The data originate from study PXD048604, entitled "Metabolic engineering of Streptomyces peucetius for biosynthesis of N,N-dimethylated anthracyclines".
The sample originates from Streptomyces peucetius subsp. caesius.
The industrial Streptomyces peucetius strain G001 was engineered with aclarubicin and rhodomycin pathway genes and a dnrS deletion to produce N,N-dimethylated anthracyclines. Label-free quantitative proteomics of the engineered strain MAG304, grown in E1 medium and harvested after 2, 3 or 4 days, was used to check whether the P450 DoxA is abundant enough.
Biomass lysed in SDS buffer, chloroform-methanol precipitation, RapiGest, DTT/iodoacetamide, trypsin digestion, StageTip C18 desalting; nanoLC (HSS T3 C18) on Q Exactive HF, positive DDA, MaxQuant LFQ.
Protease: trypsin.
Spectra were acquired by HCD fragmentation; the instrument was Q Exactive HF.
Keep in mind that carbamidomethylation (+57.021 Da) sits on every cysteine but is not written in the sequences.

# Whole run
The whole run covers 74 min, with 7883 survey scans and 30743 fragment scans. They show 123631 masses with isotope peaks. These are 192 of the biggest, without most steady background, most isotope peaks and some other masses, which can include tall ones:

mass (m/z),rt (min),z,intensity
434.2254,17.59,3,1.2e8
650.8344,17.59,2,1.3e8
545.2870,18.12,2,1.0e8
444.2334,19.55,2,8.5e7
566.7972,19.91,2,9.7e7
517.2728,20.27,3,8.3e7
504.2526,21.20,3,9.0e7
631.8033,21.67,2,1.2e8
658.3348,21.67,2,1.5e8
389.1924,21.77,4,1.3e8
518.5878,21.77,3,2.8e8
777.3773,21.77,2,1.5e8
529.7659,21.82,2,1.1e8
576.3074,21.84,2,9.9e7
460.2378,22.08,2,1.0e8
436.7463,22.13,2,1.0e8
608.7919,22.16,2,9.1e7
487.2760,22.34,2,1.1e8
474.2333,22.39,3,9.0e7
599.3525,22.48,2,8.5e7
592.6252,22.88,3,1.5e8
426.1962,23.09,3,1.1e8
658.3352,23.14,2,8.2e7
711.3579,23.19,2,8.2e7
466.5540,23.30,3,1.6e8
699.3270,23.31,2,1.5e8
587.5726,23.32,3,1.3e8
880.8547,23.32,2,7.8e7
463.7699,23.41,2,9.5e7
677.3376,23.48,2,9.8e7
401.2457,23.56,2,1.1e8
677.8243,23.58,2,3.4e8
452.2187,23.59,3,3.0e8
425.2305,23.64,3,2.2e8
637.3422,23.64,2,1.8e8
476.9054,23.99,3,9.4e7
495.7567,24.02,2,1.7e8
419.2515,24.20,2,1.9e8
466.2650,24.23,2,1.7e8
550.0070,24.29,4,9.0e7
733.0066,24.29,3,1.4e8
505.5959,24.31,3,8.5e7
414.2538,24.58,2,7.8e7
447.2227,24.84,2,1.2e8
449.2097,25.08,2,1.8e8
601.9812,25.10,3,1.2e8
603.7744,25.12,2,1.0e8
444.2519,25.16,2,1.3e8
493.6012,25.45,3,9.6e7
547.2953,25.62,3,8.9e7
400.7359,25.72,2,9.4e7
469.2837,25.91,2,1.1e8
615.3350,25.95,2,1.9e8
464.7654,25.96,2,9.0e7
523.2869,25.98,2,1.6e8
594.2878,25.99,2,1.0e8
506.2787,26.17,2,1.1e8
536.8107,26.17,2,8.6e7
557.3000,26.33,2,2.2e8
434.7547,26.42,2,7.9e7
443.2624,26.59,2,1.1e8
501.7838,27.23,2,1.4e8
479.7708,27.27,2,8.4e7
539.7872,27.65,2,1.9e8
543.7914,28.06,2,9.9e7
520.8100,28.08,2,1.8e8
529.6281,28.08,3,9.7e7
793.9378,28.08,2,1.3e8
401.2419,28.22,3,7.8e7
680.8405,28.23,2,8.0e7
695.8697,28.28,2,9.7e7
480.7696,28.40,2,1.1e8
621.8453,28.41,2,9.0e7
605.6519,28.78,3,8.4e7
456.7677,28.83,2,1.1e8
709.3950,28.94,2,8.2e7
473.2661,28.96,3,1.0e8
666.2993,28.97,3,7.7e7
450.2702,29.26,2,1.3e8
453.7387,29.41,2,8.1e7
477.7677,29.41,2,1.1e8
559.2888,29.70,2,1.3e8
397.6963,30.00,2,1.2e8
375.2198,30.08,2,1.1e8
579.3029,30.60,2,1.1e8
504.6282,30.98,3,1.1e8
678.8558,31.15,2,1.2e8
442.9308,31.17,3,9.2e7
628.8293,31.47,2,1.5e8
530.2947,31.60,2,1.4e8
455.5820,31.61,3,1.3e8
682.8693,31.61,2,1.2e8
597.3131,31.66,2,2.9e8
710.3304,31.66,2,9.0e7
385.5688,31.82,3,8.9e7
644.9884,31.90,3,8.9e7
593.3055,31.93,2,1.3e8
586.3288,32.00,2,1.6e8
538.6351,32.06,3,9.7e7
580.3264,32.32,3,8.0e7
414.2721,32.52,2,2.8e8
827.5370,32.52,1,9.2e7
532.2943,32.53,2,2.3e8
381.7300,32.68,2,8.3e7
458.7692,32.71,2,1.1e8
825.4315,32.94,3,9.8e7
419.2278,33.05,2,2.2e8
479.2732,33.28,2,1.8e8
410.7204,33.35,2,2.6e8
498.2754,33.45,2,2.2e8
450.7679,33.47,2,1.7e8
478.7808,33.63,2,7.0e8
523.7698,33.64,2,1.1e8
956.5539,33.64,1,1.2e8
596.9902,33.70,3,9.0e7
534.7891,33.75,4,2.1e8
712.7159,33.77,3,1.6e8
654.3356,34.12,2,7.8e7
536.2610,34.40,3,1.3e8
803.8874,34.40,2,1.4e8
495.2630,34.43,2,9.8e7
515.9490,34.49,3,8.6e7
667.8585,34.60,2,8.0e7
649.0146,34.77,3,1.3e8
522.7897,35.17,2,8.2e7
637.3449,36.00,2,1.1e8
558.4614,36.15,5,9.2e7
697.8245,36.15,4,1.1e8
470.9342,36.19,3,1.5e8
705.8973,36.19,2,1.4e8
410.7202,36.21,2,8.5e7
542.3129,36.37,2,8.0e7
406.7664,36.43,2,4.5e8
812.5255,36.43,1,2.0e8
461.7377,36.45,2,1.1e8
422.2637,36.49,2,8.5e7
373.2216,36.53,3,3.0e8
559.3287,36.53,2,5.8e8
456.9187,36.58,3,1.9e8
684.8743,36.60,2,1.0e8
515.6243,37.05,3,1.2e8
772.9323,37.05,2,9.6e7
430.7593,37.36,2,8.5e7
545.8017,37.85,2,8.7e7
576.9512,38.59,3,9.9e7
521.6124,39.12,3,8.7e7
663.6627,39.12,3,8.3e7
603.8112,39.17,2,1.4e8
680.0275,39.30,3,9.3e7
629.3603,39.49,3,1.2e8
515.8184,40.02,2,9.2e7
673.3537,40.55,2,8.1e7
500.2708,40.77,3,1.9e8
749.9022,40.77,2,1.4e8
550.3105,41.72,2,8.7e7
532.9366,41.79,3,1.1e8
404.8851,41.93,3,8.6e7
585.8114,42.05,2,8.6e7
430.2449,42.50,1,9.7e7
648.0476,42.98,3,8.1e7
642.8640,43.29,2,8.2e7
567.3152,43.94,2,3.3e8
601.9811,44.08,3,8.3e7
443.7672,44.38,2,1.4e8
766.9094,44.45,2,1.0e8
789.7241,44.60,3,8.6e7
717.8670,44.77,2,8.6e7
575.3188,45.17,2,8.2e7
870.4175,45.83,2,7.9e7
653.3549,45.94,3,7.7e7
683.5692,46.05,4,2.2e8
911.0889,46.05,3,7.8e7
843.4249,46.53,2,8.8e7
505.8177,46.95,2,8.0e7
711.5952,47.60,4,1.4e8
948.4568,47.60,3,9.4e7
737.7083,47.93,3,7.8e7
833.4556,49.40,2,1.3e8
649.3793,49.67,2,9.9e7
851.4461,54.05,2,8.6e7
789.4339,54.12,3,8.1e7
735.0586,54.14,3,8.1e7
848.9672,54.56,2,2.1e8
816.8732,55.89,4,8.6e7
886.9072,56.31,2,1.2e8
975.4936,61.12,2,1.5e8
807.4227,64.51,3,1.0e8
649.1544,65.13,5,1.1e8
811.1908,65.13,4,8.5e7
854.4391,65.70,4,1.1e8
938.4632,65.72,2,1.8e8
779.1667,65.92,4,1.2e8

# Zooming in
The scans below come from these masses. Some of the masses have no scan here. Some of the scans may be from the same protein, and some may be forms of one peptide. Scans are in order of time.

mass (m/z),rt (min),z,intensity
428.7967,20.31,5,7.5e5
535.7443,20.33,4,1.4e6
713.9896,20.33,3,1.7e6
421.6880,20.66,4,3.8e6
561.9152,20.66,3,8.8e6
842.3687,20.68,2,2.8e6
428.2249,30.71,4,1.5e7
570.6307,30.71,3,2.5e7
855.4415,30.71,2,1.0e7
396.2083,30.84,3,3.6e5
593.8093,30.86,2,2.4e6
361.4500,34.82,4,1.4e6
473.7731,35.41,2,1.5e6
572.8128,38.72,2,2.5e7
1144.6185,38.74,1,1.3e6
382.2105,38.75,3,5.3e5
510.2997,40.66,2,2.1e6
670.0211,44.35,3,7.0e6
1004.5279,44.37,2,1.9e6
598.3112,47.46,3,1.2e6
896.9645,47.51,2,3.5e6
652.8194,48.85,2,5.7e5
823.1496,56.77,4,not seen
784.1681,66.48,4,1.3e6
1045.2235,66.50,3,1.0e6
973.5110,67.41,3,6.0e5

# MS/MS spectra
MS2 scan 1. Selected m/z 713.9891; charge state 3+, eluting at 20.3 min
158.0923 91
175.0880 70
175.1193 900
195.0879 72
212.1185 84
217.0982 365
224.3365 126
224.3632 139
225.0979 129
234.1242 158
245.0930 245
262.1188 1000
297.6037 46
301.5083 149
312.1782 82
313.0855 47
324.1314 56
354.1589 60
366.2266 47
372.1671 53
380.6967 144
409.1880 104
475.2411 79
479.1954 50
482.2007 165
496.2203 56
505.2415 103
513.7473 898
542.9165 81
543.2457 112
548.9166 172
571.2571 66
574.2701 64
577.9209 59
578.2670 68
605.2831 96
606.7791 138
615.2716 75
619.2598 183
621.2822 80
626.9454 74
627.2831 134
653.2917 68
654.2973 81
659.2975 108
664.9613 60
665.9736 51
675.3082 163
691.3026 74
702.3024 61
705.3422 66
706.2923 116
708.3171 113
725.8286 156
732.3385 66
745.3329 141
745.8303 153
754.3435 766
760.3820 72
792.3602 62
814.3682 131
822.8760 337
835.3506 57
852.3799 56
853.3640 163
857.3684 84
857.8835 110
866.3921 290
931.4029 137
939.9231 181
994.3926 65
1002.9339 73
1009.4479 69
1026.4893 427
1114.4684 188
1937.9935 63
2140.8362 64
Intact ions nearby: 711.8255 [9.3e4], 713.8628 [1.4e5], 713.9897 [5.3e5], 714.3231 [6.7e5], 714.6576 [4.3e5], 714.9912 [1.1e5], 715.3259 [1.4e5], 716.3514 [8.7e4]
Assigned peaks:
| m/z | ion |
|---|---|
| 175.1193 | y1 |
| 312.1782 | y2 |
| 475.2411 | y3 |
| 760.3820 | y5 |
| 380.6967 | y5(2+) |
| 1026.4893 | y7 |
| 513.7473 | y7(2+) |
| 571.2571 | y8(2+) |
| 606.7791 | y9(2+) |
| 675.3082 | y10(2+) |
| 725.8286 | y11(2+) |
| 754.3435 | y12(2+) |
| 822.8760 | y13(2+) |
| 866.3921 | y14(2+) |
| 939.9231 | y15(2+) |
| 664.9613 | y16(3+) |
| 262.1188 | b2 |
| 409.1880 | b3 |
| 496.2203 | b4 |
| 1114.4684 | b10 |
| 158.0923 | y1-NH3 |
| 745.3329 | y12-H2O(2+) |
| 745.8303 | y12-NH3(2+) |
| 857.8835 | y14-NH3(2+) |
| 931.4029 | y15-NH3(2+) |
| 245.0930 | b2-NH3 |
| 479.1954 | b4-NH3 |
| 615.2716 | b5-H2O |
| 234.1242 | a2 |
| 708.3171 | p-NH3(3+) |
| 195.0879 | int. HG |
| 225.0979 | int. SH |
| 324.1314 | int. HAD |
| 354.1589 | int. FSH-H2O |
| 372.1671 | int. FSH |
Best hit: FNFSHGTHADHEERYHR - almost certain
Source protein: Pyruvate kinase (pyk, A0ABY6IF33)

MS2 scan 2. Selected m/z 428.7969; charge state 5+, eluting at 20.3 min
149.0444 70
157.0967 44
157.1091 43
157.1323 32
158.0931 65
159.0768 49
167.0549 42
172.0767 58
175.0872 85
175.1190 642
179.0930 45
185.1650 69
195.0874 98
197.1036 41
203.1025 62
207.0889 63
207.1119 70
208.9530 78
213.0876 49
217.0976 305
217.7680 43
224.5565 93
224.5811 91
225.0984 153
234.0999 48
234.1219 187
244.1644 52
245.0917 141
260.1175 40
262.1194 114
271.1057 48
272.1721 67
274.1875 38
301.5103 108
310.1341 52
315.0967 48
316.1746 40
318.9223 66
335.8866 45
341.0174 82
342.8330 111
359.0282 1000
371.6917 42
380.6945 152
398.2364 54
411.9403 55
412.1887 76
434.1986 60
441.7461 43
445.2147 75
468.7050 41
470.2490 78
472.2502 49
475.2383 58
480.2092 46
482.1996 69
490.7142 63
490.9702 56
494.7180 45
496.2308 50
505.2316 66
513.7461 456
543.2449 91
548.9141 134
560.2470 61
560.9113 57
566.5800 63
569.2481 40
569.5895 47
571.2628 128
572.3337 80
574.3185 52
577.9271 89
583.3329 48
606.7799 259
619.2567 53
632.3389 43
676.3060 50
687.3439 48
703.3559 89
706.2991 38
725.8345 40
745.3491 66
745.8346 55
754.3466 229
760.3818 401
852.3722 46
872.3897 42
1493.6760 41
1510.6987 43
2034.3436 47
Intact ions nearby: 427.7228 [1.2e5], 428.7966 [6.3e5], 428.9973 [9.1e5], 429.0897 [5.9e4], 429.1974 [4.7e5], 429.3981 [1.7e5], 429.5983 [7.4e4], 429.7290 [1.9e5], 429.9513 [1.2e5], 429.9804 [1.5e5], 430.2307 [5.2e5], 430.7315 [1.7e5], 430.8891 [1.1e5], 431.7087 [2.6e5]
Same neutral mass as scan 1, in a different charge state and at about the same time. The peaks in common include scan 1's y3, y5, y5(2+), y7(2+), y8(2+), y9(2+), y11(2+) and y12(2+).
Assigned peaks:
| m/z | ion |
|---|---|
| 175.1190 | y1 |
| 475.2383 | y3 |
| 316.1746 | y4(2+) |
| 760.3818 | y5 |
| 380.6945 | y5(2+) |
| 445.2147 | y6(2+) |
| 513.7461 | y7(2+) |
| 342.8330 | y7(3+) |
| 571.2628 | y8(2+) |
| 606.7799 | y9(2+) |
| 725.8345 | y11(2+) |
| 754.3466 | y12(2+) |
| 548.9141 | y13(3+) |
| 577.9271 | y14(3+) |
| 262.1194 | b2 |
| 310.1341 | b8(3+) |
| 157.1091 | y1-H2O |
| 158.0931 | y1-NH3 |
| 371.6917 | y5-H2O(2+) |
| 872.3897 | y6-NH3 |
| 505.2316 | y7-NH3(2+) |
| 745.3491 | y12-H2O(2+) |
| 745.8346 | y12-NH3(2+) |
| 245.0917 | b2-NH3 |
| 234.1219 | a2 |
| 159.0768 | int. GT |
| 195.0874 | int. HG |
| 197.1036 | int. SH-CO |
| 207.0889 | int. SH-H2O |
| 225.0984 | int. SH |
Best hit: FNFSHGTHADHEERYHR - almost certain
Source protein: Pyruvate kinase (pyk, A0ABY6IF33)

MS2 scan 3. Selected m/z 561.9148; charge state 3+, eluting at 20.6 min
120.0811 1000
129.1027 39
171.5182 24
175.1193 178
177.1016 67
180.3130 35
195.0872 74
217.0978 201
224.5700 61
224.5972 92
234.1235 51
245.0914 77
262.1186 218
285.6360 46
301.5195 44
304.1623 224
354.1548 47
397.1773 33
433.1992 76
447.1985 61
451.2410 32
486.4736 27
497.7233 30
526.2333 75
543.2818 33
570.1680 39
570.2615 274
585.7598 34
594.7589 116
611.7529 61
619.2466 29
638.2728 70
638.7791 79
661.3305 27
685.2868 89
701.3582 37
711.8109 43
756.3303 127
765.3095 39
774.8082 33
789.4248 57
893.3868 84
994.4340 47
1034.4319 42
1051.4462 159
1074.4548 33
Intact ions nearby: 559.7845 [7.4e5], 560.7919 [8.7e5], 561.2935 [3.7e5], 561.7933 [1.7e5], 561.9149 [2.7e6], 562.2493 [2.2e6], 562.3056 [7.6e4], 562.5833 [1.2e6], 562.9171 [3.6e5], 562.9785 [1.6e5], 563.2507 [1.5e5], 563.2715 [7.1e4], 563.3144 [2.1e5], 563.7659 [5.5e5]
Compared with scan 1, this peptide measures about 456.22 Da lighter. Recurring here: scan 1's b2 and y1. Moved by the same mass, divided by the ion's charge: that scan's y5 to 304.1623 (y2 here), y7 to 570.2615 (y4 here), y7(2+) to 285.6360 (y4(2+) here), y10(2+) to 447.1985 (y7(2+) here), y11(2+) to 497.7233 (y8(2+) here).
Assigned peaks:
| m/z | ion |
|---|---|
| 175.1193 | y1 |
| 304.1623 | y2 |
| 433.1992 | y3 |
| 570.2615 | y4 |
| 285.6360 | y4(2+) |
| 685.2868 | y5 |
| 756.3303 | y6 |
| 893.3868 | y7 |
| 447.1985 | y7(2+) |
| 994.4340 | y8 |
| 497.7233 | y8(2+) |
| 1051.4462 | y9 |
| 526.2333 | y9(2+) |
| 594.7589 | y10(2+) |
| 638.2728 | y11(2+) |
| 711.8109 | y12(2+) |
| 262.1186 | b2 |
| 1034.4319 | y9-NH3 |
| 585.7598 | y10-H2O(2+) |
| 245.0914 | b2-NH3 |
| 234.1235 | a2 |
| 195.0872 | int. HG |
| 120.0811 | immonium F |
| 638.7791 | y11(2+) M+1 |
Best hit: FNFSHGTHADHEER - almost certain
Source protein: Pyruvate kinase (pyk, A0ABY6IF33)

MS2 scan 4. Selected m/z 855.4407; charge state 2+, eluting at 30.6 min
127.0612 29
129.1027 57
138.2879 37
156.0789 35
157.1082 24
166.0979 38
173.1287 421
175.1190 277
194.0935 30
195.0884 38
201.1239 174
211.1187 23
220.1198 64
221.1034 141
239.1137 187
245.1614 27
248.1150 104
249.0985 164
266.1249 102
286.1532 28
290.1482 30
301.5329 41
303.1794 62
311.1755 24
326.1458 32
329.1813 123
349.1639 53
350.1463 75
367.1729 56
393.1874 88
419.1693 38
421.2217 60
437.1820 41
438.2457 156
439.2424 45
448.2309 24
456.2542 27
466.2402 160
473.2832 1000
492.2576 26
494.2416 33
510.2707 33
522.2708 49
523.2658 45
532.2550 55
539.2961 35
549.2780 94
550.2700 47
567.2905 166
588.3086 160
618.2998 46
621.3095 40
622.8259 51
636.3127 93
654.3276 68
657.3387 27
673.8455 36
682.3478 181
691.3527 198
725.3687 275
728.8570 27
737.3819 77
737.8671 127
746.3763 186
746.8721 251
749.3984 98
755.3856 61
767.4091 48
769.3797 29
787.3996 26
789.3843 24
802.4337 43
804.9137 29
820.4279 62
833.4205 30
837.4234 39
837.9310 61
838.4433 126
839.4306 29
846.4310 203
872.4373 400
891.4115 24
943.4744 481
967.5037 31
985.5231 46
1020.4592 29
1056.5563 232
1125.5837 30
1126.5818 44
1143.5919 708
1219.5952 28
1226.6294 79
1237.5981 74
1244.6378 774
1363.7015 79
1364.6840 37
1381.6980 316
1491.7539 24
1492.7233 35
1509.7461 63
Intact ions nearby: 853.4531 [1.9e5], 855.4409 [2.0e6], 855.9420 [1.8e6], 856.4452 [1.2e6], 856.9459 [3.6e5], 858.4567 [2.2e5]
Assigned peaks:
| m/z | ion |
|---|---|
| 175.1190 | y1 |
| 303.1794 | y2 |
| 473.2832 | y4 |
| 588.3086 | y5 |
| 725.3687 | y6 |
| 872.4373 | y7 |
| 943.4744 | y8 |
| 1056.5563 | y9 |
| 1143.5919 | y10 |
| 1244.6378 | y11 |
| 622.8259 | y11(2+) |
| 1381.6980 | y12 |
| 691.3527 | y12(2+) |
| 1509.7461 | y13 |
| 755.3856 | y13(2+) |
| 804.9137 | y14(2+) |
| 201.1239 | b2 |
| 329.1813 | b3 |
| 466.2402 | b4 |
| 567.2905 | b5 |
| 654.3276 | b6 |
| 767.4091 | b7 |
| 838.4433 | b8 |
| 985.5231 | b9 |
| 1237.5981 | b11 |
| 157.1082 | y1-H2O |
| 286.1532 | y2-NH3 |
| 456.2542 | y4-NH3 |
| 1125.5837 | y10-H2O |
| 1226.6294 | y11-H2O |
| 1363.7015 | y12-H2O |
| 1364.6840 | y12-NH3 |
| 682.3478 | y12-H2O(2+) |
| 1491.7539 | y13-H2O |
| 1492.7233 | y13-NH3 |
| 746.3763 | y13-H2O(2+) |
| 746.8721 | y13-NH3(2+) |
| 311.1755 | b3-H2O |
| 448.2309 | b4-H2O |
| 549.2780 | b5-H2O |
| 550.2700 | b5-NH3 |
| 636.3127 | b6-H2O |
| 749.3984 | b7-H2O |
| 820.4279 | b8-H2O |
| 967.5037 | b9-H2O |
| 1219.5952 | b11-H2O |
| 173.1287 | a2 |
| 438.2457 | a4 |
| 539.2961 | a5 |
| 846.4310 | p-H2O(2+) |
| 211.1187 | int. HT-CO |
| 221.1034 | int. HT-H2O |
| 239.1137 | int. HT |
| 266.1249 | int. QH |
| 326.1458 | int. HTS |
| 349.1639 | int. QHT-H2O |
| 367.1729 | int. QHT |
Best hit: TVQHTSLAFHDGLQR - almost certain

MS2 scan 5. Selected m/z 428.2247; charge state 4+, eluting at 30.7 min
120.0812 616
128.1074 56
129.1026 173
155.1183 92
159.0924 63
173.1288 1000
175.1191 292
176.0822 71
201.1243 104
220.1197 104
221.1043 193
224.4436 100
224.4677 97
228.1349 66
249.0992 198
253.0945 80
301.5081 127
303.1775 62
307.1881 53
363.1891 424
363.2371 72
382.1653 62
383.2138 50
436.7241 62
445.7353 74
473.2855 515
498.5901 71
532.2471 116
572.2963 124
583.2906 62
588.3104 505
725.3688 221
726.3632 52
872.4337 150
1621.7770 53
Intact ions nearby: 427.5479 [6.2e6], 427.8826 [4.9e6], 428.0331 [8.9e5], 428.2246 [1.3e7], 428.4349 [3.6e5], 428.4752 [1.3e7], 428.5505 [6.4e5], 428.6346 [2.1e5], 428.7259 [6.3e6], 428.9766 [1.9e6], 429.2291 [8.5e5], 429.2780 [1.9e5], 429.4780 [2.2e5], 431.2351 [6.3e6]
Same neutral mass as scan 4, at another charge and at about the same time. Shared peaks include scan 4's b2, y1, y2, y4, y5, y6 and y7.
Assigned peaks:
| m/z | ion |
|---|---|
| 175.1191 | y1 |
| 303.1775 | y2 |
| 473.2855 | y4 |
| 588.3104 | y5 |
| 725.3688 | y6 |
| 363.1891 | y6(2+) |
| 872.4337 | y7 |
| 436.7241 | y7(2+) |
| 572.2963 | y10(2+) |
| 201.1243 | b2 |
| 173.1288 | a2 |
| 228.1349 | int. VQ |
| 253.0945 | int. HD |
| 120.0812 | immonium F |
Best hit: TVQHTSLAFHDGLQR - almost certain

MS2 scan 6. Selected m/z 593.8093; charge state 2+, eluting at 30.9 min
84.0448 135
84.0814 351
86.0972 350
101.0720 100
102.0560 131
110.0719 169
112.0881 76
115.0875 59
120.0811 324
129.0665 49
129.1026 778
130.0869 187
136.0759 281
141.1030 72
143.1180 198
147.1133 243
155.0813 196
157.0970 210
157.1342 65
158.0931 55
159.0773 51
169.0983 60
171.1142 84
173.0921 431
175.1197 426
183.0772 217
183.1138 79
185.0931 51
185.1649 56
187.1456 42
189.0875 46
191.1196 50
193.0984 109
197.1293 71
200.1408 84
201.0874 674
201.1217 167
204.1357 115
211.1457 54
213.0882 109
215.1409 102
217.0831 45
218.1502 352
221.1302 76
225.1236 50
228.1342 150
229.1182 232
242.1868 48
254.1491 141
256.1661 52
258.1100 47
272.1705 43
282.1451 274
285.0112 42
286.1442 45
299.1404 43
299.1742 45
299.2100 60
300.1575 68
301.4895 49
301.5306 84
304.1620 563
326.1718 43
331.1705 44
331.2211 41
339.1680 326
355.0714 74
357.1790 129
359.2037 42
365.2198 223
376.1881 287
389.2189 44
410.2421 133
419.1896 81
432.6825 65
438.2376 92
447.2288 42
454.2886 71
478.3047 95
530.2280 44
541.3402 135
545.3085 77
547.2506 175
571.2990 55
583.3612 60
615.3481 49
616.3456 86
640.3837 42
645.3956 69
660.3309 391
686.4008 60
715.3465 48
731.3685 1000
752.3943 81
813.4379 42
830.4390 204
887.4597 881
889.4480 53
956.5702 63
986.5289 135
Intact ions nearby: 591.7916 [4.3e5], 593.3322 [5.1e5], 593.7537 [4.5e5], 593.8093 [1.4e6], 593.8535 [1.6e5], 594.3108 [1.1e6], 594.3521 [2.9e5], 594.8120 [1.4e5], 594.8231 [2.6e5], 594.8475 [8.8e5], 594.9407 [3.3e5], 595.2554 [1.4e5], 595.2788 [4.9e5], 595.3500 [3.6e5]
Assigned peaks:
| m/z | ion |
|---|---|
| 175.1197 | y1 |
| 304.1620 | y2 |
| 419.1896 | y3 |
| 547.2506 | y4 |
| 660.3309 | y5 |
| 731.3685 | y6 |
| 830.4390 | y7 |
| 887.4597 | y8 |
| 986.5289 | y9 |
| 201.0874 | b2 |
| 300.1575 | b3 |
| 357.1790 | b4 |
| 158.0931 | y1-NH3 |
| 183.0772 | b2-H2O |
| 282.1451 | b3-H2O |
| 339.1680 | b4-H2O |
| 438.2376 | b5-H2O |
| 102.0560 | a1 |
| 173.0921 | a2 |
| 129.1026 | int. VG-CO |
| 143.1180 | int. AV-CO |
| 157.0970 | int. VG |
| 171.1142 | int. AV |
| 228.1342 | int. AVG |
| 256.1661 | int. VGV |
| 84.0448 | immonium E-H2O |
| 86.0972 | immonium L/I |
| 101.0720 | immonium Q |
| 112.0881 | immonium R-NH3 |
Best hit: EAVGVALQDER - almost certain

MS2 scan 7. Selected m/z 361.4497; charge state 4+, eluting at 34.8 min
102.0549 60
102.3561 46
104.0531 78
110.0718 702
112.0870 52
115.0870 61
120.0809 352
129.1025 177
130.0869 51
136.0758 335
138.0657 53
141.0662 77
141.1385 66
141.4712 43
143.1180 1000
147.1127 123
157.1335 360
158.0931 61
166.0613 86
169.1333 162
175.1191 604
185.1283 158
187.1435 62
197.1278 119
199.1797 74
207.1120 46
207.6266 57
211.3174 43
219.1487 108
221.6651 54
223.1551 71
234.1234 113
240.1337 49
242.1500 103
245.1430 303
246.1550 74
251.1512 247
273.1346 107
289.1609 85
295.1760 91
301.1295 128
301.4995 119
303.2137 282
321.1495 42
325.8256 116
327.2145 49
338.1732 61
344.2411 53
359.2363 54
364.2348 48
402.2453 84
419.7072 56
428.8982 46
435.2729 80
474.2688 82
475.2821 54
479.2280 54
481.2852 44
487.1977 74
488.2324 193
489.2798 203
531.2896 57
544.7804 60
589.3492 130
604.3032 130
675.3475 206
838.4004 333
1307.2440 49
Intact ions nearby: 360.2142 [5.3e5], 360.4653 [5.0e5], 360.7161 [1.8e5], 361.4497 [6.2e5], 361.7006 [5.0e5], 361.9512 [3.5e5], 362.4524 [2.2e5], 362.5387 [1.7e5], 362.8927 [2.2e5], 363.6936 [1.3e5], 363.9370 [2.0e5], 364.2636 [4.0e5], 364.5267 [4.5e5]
Assigned peaks:
| m/z | ion |
|---|---|
| 175.1191 | y1 |
| 246.1550 | y2 |
| 489.2798 | y4 |
| 245.1430 | y4(2+) |
| 675.3475 | y6 |
| 338.1732 | y6(2+) |
| 158.0931 | y1-NH3 |
| 143.1180 | a2 |
| 102.0549 | immonium E |
| 112.0870 | immonium R-NH3 |
Best hit: GIIERAAGDAKDAR - about even

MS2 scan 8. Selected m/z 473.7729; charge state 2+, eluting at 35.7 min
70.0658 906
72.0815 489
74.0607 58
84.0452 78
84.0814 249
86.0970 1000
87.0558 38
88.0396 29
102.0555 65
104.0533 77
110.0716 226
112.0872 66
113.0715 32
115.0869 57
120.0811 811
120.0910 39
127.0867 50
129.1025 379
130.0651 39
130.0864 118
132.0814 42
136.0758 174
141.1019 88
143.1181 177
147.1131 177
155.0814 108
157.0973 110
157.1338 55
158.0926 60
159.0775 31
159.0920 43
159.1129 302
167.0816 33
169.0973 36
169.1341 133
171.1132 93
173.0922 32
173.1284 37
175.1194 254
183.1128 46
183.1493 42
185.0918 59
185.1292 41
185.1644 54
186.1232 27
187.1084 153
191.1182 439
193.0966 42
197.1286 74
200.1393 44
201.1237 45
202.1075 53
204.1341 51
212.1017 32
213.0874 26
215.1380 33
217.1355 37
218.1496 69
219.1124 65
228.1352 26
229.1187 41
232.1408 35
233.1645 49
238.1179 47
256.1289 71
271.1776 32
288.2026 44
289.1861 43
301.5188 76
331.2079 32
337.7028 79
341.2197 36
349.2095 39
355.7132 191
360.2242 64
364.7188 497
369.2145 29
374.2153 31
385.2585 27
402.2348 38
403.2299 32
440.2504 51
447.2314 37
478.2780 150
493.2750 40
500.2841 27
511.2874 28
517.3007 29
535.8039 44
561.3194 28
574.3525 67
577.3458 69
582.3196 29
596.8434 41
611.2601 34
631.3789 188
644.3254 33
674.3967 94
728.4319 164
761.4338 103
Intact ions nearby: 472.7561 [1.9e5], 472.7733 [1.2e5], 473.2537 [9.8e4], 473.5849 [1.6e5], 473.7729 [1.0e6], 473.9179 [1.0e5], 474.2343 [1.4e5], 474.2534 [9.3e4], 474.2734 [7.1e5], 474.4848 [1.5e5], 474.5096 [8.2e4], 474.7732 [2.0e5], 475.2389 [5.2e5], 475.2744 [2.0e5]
Assigned peaks:
| m/z | ion |
|---|---|
| 147.1131 | y1 |
| 218.1496 | y2 |
| 289.1861 | y3 |
| 360.2242 | y4 |
| 574.3525 | y6 |
| 631.3789 | y7 |
| 728.4319 | y8 |
| 364.7188 | y8(2+) |
| 219.1124 | b2 |
| 129.1025 | y1-H2O |
| 130.0864 | y1-NH3 |
| 200.1393 | y2-H2O |
| 201.1237 | y2-NH3 |
| 271.1776 | y3-H2O |
| 355.7132 | y8-H2O(2+) |
| 191.1182 | a2 |
| 127.0867 | int. PG-CO |
| 155.0814 | int. PG |
| 157.1338 | int. LA-CO |
| 159.0775 | int. GT |
| 185.1292 | int. LA |
| 197.1286 | int. TL-H2O |
| 215.1380 | int. TL |
| 238.1179 | int. PGT-H2O |
| 256.1289 | int. PGT |
| 369.2145 | int. PGTL |
| 440.2504 | int. PGTLA |
| 511.2874 | int. PGTLAA |
| 70.0658 | immonium P |
| 74.0607 | immonium T |
| 84.0814 | immonium K-NH3 |
| 86.0970 | immonium L/I |
| 120.0811 | immonium F |
Best hit: AFPGTLAAAK - almost certain

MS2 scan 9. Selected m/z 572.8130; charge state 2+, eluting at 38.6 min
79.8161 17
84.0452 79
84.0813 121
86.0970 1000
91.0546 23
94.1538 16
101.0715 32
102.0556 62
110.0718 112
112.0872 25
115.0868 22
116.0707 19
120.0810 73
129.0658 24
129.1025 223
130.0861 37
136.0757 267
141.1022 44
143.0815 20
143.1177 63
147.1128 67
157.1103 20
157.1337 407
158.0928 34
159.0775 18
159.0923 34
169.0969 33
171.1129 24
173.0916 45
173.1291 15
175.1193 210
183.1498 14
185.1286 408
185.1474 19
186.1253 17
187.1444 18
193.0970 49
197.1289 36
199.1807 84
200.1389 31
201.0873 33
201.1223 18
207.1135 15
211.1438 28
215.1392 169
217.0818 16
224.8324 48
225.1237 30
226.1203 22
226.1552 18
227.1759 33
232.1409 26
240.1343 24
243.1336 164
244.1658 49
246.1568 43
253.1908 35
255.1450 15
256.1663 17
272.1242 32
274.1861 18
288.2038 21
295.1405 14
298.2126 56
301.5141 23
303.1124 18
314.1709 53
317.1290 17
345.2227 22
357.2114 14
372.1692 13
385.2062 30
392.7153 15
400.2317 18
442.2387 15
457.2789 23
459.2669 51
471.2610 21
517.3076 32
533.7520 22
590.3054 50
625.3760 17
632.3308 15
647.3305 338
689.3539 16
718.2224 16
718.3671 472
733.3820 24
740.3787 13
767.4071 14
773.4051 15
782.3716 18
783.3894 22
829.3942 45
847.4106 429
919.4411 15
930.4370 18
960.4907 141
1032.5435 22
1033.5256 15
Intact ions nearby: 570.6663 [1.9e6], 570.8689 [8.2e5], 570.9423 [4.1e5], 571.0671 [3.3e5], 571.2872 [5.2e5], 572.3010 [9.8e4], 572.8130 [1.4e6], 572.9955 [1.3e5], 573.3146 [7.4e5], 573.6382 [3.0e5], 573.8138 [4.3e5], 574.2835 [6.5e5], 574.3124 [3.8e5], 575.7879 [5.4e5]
Assigned peaks:
| m/z | ion |
|---|---|
| 175.1193 | y1 |
| 246.1568 | y2 |
| 345.2227 | y3 |
| 459.2669 | y4 |
| 590.3054 | y5 |
| 647.3305 | y6 |
| 718.3671 | y7 |
| 847.4106 | y8 |
| 960.4907 | y9 |
| 185.1286 | b2 |
| 298.2126 | b3 |
| 157.1103 | y1-H2O |
| 158.0928 | y1-NH3 |
| 442.2387 | y4-NH3 |
| 829.3942 | y8-H2O |
| 157.1337 | a2 |
| 101.0715 | int. AG-CO |
| 129.0658 | int. AG |
| 143.1177 | int. VA-CO |
| 171.1129 | int. VA |
| 173.0916 | int. EA-CO |
| 199.1807 | int. LI-CO |
| 201.0873 | int. EA |
| 215.1392 | int. IE-CO |
| 225.1237 | int. IE-H2O |
| 227.1759 | int. LI |
| 243.1336 | int. IE |
| 303.1124 | int. GMN |
| 314.1709 | int. IEA |
| 84.0452 | immonium E-H2O |
| 86.0970 | immonium L/I |
| 102.0556 | immonium E |
| 112.0872 | immonium R-NH3 |
Best hit: ALIEAGMNVAR - almost certain
Source protein: Pyruvate kinase (pyk, A0ABY6IF33)

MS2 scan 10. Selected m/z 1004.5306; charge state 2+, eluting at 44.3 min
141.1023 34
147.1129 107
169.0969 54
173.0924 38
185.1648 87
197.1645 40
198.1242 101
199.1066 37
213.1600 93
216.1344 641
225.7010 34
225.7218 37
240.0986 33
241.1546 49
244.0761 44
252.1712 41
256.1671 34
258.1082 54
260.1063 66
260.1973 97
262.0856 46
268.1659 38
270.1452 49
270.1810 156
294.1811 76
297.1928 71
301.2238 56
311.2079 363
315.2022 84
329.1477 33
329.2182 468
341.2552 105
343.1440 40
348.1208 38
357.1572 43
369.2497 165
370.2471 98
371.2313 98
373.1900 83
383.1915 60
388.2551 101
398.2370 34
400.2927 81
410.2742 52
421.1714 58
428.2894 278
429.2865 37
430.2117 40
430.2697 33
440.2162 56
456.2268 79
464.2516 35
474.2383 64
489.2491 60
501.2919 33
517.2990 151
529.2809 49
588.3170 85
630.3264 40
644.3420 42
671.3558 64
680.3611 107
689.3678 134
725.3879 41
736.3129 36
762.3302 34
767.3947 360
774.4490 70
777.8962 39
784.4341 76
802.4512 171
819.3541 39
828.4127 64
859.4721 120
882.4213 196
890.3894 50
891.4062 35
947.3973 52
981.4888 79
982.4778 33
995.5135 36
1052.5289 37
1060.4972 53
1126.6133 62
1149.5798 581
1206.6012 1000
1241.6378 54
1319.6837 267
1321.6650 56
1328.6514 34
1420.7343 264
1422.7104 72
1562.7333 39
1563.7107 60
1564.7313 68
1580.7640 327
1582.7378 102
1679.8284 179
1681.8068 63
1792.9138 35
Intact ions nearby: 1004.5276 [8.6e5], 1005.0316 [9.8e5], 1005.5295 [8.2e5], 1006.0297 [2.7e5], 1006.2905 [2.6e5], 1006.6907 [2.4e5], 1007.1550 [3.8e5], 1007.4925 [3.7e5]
Assigned peaks:
| m/z | ion |
|---|---|
| 147.1129 | y1 |
| 260.1973 | y2 |
| 388.2551 | y3 |
| 517.2990 | y4 |
| 680.3611 | y5 |
| 767.3947 | y6 |
| 882.4213 | y7 |
| 981.4888 | y8 |
| 1052.5289 | y9 |
| 1149.5798 | y10 |
| 1206.6012 | y11 |
| 1319.6837 | y12 |
| 1420.7343 | y13 |
| 1580.7640 | y14 |
| 1679.8284 | y15 |
| 1792.9138 | y16 |
| 216.1344 | b2 |
| 329.2182 | b3 |
| 428.2894 | b4 |
| 588.3170 | b5 |
| 689.3678 | b6 |
| 802.4512 | b7 |
| 859.4721 | b8 |
| 370.2471 | y3-H2O |
| 371.2313 | y3-NH3 |
| 198.1242 | b2-H2O |
| 199.1066 | b2-NH3 |
| 311.2079 | b3-H2O |
| 410.2742 | b4-H2O |
| 671.3558 | b6-H2O |
| 784.4341 | b7-H2O |
| 301.2238 | a3 |
| 400.2927 | a4 |
| 995.5135 | p-H2O(2+) |
| 141.1023 | int. PA-CO |
| 169.0969 | int. PA |
| 185.1648 | int. IV-CO |
| 213.1600 | int. IV |
| 240.0986 | int. EQ-H2O |
| 244.0761 | int. CT-H2O |
| 258.1082 | int. EQ |
| 260.1063 | int. VC |
| 262.0856 | int. CT |
| 268.1659 | int. LGP |
| 341.2552 | int. KIV |
| 373.1900 | int. IVC |
| 383.1915 | int. PAVD |
| 421.1714 | int. YEQ |
| 474.2383 | int. IVCT |
Best hit: SKIVCTLGPAVDSYEQLK - almost certain
Source protein: Pyruvate kinase (pyk, A0ABY6IF33)

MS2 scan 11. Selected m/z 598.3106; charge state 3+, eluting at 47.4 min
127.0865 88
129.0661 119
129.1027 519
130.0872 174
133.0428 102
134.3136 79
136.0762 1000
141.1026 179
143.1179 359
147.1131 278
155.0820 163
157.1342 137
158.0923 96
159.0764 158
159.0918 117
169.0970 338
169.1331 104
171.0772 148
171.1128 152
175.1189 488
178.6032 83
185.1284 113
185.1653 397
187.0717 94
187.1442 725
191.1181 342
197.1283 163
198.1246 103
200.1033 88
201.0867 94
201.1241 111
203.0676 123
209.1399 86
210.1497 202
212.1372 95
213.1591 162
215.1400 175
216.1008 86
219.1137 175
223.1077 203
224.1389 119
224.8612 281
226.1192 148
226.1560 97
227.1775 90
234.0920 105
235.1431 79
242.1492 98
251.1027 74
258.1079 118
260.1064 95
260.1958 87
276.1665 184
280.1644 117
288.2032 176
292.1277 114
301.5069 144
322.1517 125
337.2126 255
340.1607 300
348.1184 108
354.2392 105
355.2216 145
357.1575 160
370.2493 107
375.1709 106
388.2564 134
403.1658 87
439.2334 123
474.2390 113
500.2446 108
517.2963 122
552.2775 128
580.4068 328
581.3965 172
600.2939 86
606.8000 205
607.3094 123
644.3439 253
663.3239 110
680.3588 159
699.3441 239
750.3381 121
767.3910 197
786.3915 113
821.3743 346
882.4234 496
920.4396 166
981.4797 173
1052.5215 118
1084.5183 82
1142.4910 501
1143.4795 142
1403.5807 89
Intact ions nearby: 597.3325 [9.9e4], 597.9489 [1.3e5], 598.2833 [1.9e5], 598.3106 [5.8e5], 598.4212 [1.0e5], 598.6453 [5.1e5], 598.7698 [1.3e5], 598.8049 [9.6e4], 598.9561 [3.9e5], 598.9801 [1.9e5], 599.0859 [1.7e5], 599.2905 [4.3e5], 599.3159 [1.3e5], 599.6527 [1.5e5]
Compared with scan 10, the neutral mass is about 215.14 Da lighter. Recurring here: scan 10's y2, y3, y4, y5, y6, y7, y8 and y9. Shifted by that mass: scan 10's b4 to 213.1591 (b2 here), b6 to 474.2390 (b4 here), b8 to 644.3439 (b6 here).
Assigned peaks:
| m/z | ion |
|---|---|
| 147.1131 | y1 |
| 260.1958 | y2 |
| 388.2564 | y3 |
| 517.2963 | y4 |
| 680.3588 | y5 |
| 767.3910 | y6 |
| 882.4234 | y7 |
| 981.4797 | y8 |
| 1052.5215 | y9 |
| 213.1591 | b2 |
| 474.2390 | b4 |
| 644.3439 | b6 |
| 129.1027 | y1-H2O |
| 130.0872 | y1-NH3 |
| 663.3239 | y5-NH3 |
| 185.1653 | a2 |
| 226.1192 | int. GPA |
| 357.1575 | int. CTL-H2O |
| 375.1709 | int. CTL |
| 133.0428 | immonium C(cam) |
| 136.0762 | immonium Y |
Best hit: IVCTLGPAVDSYEQLK - almost certain
Source protein: Pyruvate kinase (pyk, A0ABY6IF33)

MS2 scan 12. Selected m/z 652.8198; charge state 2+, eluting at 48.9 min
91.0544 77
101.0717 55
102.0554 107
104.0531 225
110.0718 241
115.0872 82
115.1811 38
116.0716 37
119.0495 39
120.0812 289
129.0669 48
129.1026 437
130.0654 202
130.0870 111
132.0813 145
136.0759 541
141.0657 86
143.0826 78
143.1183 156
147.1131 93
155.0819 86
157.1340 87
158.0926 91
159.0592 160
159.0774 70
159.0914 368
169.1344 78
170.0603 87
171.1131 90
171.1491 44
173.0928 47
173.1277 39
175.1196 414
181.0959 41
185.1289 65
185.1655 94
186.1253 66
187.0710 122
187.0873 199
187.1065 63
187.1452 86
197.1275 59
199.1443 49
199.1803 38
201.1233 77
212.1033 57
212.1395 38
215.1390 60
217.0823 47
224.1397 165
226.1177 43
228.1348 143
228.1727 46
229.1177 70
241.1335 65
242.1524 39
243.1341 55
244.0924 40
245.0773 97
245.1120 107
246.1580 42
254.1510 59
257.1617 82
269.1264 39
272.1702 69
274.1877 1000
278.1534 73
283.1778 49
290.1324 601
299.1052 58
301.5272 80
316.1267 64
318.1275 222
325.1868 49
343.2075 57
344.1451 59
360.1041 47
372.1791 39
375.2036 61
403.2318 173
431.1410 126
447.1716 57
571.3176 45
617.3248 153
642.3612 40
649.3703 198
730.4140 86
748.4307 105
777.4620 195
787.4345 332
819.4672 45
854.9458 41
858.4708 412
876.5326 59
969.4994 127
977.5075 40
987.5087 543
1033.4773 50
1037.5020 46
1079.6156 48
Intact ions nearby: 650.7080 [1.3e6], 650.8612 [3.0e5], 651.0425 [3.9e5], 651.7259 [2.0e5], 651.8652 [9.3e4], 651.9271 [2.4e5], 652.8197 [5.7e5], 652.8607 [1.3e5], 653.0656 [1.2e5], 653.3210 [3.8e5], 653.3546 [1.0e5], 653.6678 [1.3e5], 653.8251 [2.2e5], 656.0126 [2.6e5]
Assigned peaks:
| m/z | ion |
|---|---|
| 175.1196 | y1 |
| 274.1877 | y2 |
| 403.2318 | y3 |
| 617.3248 | y5 |
| 730.4140 | y6 |
| 787.4345 | y7 |
| 858.4708 | y8 |
| 987.5087 | y9 |
| 318.1275 | b2 |
| 447.1716 | b3 |
| 158.0926 | y1-NH3 |
| 257.1617 | y2-NH3 |
| 969.4994 | y9-H2O |
| 290.1324 | a2 |
| 242.1524 | int. AGL |
| 344.1451 | int. VDE |
| 102.0554 | immonium E |
| 104.0531 | immonium M |
| 159.0914 | immonium W |
Best hit: MWEAGLVDEVR - almost certain
Source protein: tRNA dimethylallyltransferase (miaA, A0ABY6ICX5)

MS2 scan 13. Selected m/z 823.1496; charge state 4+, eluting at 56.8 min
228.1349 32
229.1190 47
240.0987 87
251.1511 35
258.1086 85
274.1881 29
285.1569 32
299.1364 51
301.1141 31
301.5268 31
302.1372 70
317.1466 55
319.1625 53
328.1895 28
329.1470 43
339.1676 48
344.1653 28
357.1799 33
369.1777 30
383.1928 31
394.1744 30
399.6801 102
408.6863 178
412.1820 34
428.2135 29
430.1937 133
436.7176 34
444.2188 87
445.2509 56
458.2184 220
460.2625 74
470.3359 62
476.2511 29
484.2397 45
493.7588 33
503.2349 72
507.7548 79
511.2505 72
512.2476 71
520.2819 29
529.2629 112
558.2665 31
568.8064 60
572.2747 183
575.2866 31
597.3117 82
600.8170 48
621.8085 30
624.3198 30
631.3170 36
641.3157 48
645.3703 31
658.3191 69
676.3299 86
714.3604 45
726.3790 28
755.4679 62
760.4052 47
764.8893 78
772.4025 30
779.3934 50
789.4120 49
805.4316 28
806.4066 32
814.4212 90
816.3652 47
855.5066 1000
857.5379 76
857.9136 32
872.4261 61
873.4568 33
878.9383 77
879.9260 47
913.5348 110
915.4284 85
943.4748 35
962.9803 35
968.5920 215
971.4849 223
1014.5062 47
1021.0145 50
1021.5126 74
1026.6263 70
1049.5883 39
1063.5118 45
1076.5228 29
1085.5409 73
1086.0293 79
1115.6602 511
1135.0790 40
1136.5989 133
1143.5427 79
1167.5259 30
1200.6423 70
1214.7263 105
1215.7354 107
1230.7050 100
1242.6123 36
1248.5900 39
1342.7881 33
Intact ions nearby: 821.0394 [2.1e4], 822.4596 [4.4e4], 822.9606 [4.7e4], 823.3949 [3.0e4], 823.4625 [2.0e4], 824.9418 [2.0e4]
Assigned peaks: no assignments
Best hit: not identified
A peptide near this m/z would explain some peaks: TNTVGFIGGVETPLIK, 2+, precursor 823.46. Ions: b3 317.1466, y4 470.3359, y9 913.5348, y10 1026.6263, y12 1230.7050

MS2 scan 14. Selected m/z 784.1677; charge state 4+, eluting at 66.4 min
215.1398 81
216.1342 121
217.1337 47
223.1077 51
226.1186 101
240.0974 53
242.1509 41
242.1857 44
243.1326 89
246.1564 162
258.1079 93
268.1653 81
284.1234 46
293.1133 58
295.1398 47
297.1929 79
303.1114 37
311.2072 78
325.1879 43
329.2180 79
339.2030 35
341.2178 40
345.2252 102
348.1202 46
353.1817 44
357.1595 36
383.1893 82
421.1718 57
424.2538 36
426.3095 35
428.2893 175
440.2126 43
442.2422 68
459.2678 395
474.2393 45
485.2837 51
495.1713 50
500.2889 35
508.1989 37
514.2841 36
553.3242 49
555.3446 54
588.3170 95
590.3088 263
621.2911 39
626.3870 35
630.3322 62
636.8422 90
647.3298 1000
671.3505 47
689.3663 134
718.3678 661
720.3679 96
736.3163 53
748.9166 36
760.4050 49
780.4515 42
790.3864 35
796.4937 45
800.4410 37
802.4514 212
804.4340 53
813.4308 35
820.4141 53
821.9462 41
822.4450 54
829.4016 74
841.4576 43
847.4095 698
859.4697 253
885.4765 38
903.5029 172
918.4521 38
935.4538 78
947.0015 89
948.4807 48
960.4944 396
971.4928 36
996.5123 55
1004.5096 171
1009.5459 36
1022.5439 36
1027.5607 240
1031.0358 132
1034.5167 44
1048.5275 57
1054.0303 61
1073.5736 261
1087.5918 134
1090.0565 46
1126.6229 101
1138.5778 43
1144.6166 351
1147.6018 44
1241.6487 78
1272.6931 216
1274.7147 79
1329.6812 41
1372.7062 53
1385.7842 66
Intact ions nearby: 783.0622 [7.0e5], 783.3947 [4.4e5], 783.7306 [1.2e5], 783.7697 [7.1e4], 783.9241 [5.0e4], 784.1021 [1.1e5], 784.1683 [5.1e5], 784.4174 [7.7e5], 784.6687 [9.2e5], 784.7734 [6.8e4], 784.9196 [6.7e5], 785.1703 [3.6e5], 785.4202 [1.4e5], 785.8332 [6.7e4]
Compared with scan 10, the neutral mass is about 1125.60 Da heavier. The peaks in common include that scan's b2, b3, b4, b5, b6, b7 and b8. Shifted by that mass: scan 10's y2 to 1385.7842 (y13 here).
Assigned peaks:
| m/z | ion |
|---|---|
| 246.1564 | y2 |
| 345.2252 | y3 |
| 459.2678 | y4 |
| 590.3088 | y5 |
| 647.3298 | y6 |
| 718.3678 | y7 |
| 847.4095 | y8 |
| 960.4944 | y9 |
| 1073.5736 | y10 |
| 1144.6166 | y11 |
| 1385.7842 | y13 |
| 821.9462 | y15(2+) |
| 947.0015 | y17(2+) |
| 1004.5096 | y18(2+) |
| 216.1342 | b2 |
| 329.2180 | b3 |
| 428.2893 | b4 |
| 588.3170 | b5 |
| 689.3663 | b6 |
| 802.4514 | b7 |
| 859.4697 | b8 |
| 1027.5607 | b10 |
| 514.2841 | b10(2+) |
| 1126.6229 | b11 |
| 1241.6487 | b12 |
| 1031.0358 | b19(2+) |
| 1087.5918 | b20(2+) |
| 442.2422 | y4-NH3 |
| 829.4016 | y8-H2O |
| 748.9166 | y14-NH3(2+) |
| 813.4308 | y15-NH3(2+) |
| 311.2072 | b3-H2O |
| 671.3505 | b6-H2O |
| 841.4576 | b8-H2O |
| 1009.5459 | b10-H2O |
| 1329.6812 | b25-NH3(2+) |
| 215.1398 | int. TL |
| 226.1186 | int. GPA |
| 240.0974 | int. EQ-H2O |
| 242.1509 | int. QL |
| 242.1857 | int. KI |
| 243.1326 | int. IE |
| 258.1079 | int. EQ |
| 268.1653 | int. LGP |
| 293.1133 | int. YE |
| 303.1114 | int. GMN |
| 325.1879 | int. GPAV |
| 339.2030 | int. LGPA |
| 421.1718 | int. YEQ |
| 426.3095 | int. LKAL |
| 474.2393 | int. IVCT |
| 495.1713 | int. DSYE |
| 822.4450 | y15(2+) M+1 |
Best hit: SKIVCTLGPAVDSYEQLKALIEAGMNVAR - almost certain
Source protein: Pyruvate kinase (pyk, A0ABY6IF33)

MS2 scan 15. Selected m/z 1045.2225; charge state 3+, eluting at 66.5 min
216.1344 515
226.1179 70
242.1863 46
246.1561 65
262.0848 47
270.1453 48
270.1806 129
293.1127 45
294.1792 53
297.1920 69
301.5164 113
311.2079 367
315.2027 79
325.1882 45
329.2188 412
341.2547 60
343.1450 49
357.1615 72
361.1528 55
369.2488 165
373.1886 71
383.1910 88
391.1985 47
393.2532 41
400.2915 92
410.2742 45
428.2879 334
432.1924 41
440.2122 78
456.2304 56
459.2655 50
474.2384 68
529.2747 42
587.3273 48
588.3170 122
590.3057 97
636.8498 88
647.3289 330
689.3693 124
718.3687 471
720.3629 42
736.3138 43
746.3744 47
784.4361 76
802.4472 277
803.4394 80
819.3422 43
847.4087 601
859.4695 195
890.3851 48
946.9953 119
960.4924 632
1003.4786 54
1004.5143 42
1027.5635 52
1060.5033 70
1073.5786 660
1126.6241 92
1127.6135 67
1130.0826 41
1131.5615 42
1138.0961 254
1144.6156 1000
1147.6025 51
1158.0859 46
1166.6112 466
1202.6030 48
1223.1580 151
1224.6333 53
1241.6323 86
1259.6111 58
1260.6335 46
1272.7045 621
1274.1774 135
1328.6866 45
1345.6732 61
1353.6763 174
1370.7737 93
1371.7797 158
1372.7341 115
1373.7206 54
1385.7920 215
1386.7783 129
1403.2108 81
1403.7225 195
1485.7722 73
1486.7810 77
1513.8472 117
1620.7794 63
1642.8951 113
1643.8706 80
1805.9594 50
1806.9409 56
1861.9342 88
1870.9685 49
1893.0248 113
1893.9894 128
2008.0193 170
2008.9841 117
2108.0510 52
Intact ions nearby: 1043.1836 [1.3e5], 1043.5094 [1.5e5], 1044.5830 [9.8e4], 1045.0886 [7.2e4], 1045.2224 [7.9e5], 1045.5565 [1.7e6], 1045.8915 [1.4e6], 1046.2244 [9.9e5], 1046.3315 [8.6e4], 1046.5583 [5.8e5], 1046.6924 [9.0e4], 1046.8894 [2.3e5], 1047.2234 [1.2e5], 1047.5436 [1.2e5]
Same neutral mass as scan 14, in a different charge state and at about the same time. Recurring here: that scan's y7, y8, y9, y10, y11, y13, y17(2+) and y18(2+).
Assigned peaks:
| m/z | ion |
|---|---|
| 246.1561 | y2 |
| 459.2655 | y4 |
| 590.3057 | y5 |
| 647.3289 | y6 |
| 718.3687 | y7 |
| 847.4087 | y8 |
| 960.4924 | y9 |
| 1073.5786 | y10 |
| 1144.6156 | y11 |
| 1272.7045 | y12 |
| 636.8498 | y12(2+) |
| 1385.7920 | y13 |
| 1513.8472 | y14 |
| 1642.8951 | y15 |
| 1805.9594 | y16 |
| 946.9953 | y17(2+) |
| 2008.0193 | y18 |
| 1004.5143 | y18(2+) |
| 1138.0961 | y21(2+) |
| 1166.6112 | y22(2+) |
| 1223.1580 | y23(2+) |
| 1353.6763 | y25(2+) |
| 1403.2108 | y26(2+) |
| 216.1344 | b2 |
| 329.2188 | b3 |
| 428.2879 | b4 |
| 588.3170 | b5 |
| 689.3693 | b6 |
| 802.4472 | b7 |
| 859.4695 | b8 |
| 1027.5635 | b10 |
| 1126.6241 | b11 |
| 1328.6866 | b13 |
| 746.3744 | b14(2+) |
| 1620.7794 | b15 |
| 1861.9342 | b17 |
| 1158.0859 | y22-NH3(2+) |
| 311.2079 | b3-H2O |
| 410.2742 | b4-H2O |
| 784.4361 | b7-H2O |
| 1224.6333 | b12-NH3 |
| 400.2915 | a4 |
| 226.1179 | int. GPA |
| 242.1863 | int. KI |
| 262.0848 | int. CT |
| 293.1127 | int. YE |
| 325.1882 | int. GPAV |
| 341.2547 | int. KIV |
| 343.1450 | int. VCT-H2O |
| 361.1528 | int. VCT |
| 373.1886 | int. IVC |
| 383.1910 | int. PAVD |
| 432.1924 | int. CTLG |
| 474.2384 | int. IVCT |
| 1403.7225 | y26(2+) M+1 |
Best hit: SKIVCTLGPAVDSYEQLKALIEAGMNVAR - almost certain
Source protein: Pyruvate kinase (pyk, A0ABY6IF33)

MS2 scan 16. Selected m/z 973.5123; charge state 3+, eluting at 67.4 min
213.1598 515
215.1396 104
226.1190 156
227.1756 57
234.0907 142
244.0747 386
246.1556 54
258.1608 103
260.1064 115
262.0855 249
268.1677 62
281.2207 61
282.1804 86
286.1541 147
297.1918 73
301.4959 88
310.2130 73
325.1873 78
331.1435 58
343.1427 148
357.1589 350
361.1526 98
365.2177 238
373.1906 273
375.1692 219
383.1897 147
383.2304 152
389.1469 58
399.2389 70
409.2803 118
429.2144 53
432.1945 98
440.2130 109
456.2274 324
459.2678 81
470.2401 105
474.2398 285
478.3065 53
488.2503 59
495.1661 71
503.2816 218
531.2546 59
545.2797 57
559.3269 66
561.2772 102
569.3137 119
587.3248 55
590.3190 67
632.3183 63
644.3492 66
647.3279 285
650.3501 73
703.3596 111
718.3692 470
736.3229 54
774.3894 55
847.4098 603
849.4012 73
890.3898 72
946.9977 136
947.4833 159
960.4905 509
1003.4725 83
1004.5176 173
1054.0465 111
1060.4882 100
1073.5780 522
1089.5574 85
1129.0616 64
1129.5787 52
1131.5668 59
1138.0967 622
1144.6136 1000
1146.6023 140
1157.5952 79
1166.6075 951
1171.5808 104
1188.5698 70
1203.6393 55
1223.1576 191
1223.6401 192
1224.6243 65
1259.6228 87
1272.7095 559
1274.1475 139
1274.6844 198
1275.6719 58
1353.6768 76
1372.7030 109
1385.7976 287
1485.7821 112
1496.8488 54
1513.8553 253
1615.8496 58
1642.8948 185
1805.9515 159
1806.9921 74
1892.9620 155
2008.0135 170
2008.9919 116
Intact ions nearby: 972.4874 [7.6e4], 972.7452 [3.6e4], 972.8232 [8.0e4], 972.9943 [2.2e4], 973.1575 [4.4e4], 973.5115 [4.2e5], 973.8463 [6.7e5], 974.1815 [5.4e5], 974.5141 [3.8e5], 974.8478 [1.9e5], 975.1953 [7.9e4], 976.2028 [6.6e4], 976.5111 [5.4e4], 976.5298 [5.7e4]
Compared with scan 14, this peptide measures about 215.13 Da lighter. Recurring here: scan 14's y7, y8, y9, y10, y11, y13, y17(2+) and y18(2+). Shifted by that mass: that scan's b4 to 213.1598 (b2 here), b5 to 373.1906 (b3 here), b6 to 474.2398 (b4 here), b7 to 587.3248 (b5 here), b8 to 644.3492 (b6 here).
Assigned peaks:
| m/z | ion |
|---|---|
| 246.1556 | y2 |
| 459.2678 | y4 |
| 590.3190 | y5 |
| 647.3279 | y6 |
| 718.3692 | y7 |
| 847.4098 | y8 |
| 960.4905 | y9 |
| 1073.5780 | y10 |
| 1144.6136 | y11 |
| 1272.7095 | y12 |
| 1385.7976 | y13 |
| 1513.8553 | y14 |
| 1642.8948 | y15 |
| 1805.9515 | y16 |
| 1892.9620 | y17 |
| 946.9977 | y17(2+) |
| 2008.0135 | y18 |
| 1004.5176 | y18(2+) |
| 1054.0465 | y19(2+) |
| 1089.5574 | y20(2+) |
| 1138.0967 | y21(2+) |
| 1166.6075 | y22(2+) |
| 1223.1576 | y23(2+) |
| 1353.6768 | y25(2+) |
| 213.1598 | b2 |
| 373.1906 | b3 |
| 474.2398 | b4 |
| 587.3248 | b5 |
| 644.3492 | b6 |
| 1372.7030 | b26(2+) |
| 1496.8488 | y14-NH3 |
| 1129.5787 | y21-NH3(2+) |
| 1157.5952 | y22-H2O(2+) |
| 456.2274 | b4-H2O |
| 569.3137 | b5-H2O |
| 559.3269 | a5 |
| 215.1396 | int. TL |
| 226.1190 | int. GPA |
| 227.1756 | int. LI |
| 234.0907 | int. CT-CO |
| 244.0747 | int. CT-H2O |
| 260.1064 | int. VC |
| 262.0855 | int. CT |
| 268.1677 | int. LGP |
| 325.1873 | int. GPAV |
| 343.1427 | int. VCT-H2O |
| 357.1589 | int. CTL-H2O |
| 361.1526 | int. VCT |
| 375.1692 | int. CTL |
| 383.1897 | int. PAVD |
| 389.1469 | int. EAGM |
| 432.1945 | int. CTLG |
Best hit: IVCTLGPAVDSYEQLKALIEAGMNVAR - almost certain
Source protein: Pyruvate kinase (pyk, A0ABY6IF33)

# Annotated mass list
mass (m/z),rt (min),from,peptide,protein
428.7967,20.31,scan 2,FNFSHGTHADHEERYHR,pyk
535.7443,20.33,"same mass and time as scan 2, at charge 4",FNFSHGTHADHEERYHR,pyk
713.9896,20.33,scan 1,FNFSHGTHADHEERYHR,pyk
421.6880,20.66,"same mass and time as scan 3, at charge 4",FNFSHGTHADHEER,pyk
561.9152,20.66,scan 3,FNFSHGTHADHEER,pyk
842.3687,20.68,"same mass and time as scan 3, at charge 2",FNFSHGTHADHEER,pyk
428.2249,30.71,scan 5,TVQHTSLAFHDGLQR,-
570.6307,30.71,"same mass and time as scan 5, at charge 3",TVQHTSLAFHDGLQR,-
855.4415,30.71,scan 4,TVQHTSLAFHDGLQR,-
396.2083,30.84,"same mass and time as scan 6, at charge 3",EAVGVALQDER,-
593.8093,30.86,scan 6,EAVGVALQDER,-
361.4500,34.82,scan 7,GIIERAAGDAKDAR (uncertain),-
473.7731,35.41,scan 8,AFPGTLAAAK,-
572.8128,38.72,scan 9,ALIEAGMNVAR,pyk
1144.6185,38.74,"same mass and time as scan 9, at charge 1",ALIEAGMNVAR,pyk
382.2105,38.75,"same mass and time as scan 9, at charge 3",ALIEAGMNVAR,pyk
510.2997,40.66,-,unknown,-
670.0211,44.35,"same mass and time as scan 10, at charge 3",SKIVCTLGPAVDSYEQLK,pyk
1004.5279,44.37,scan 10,SKIVCTLGPAVDSYEQLK,pyk
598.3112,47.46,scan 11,IVCTLGPAVDSYEQLK,pyk
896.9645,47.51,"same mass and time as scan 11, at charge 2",IVCTLGPAVDSYEQLK,pyk
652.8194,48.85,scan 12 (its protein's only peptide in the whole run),MWEAGLVDEVR,miaA (rests on one peptide)
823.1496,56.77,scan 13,unknown,-
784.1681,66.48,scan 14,SKIVCTLGPAVDSYEQLKALIEAGMNVAR,pyk
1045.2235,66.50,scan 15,SKIVCTLGPAVDSYEQLKALIEAGMNVAR,pyk
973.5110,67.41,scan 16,IVCTLGPAVDSYEQLKALIEAGMNVAR,pyk

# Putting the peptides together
- Scans 1, 2, 3, 9, 10, 11, 14, 15 and 16: 7 peptides of Pyruvate kinase (pyk, A0ABY6IF33). These scans cover residues 4-49 of its 476 residues.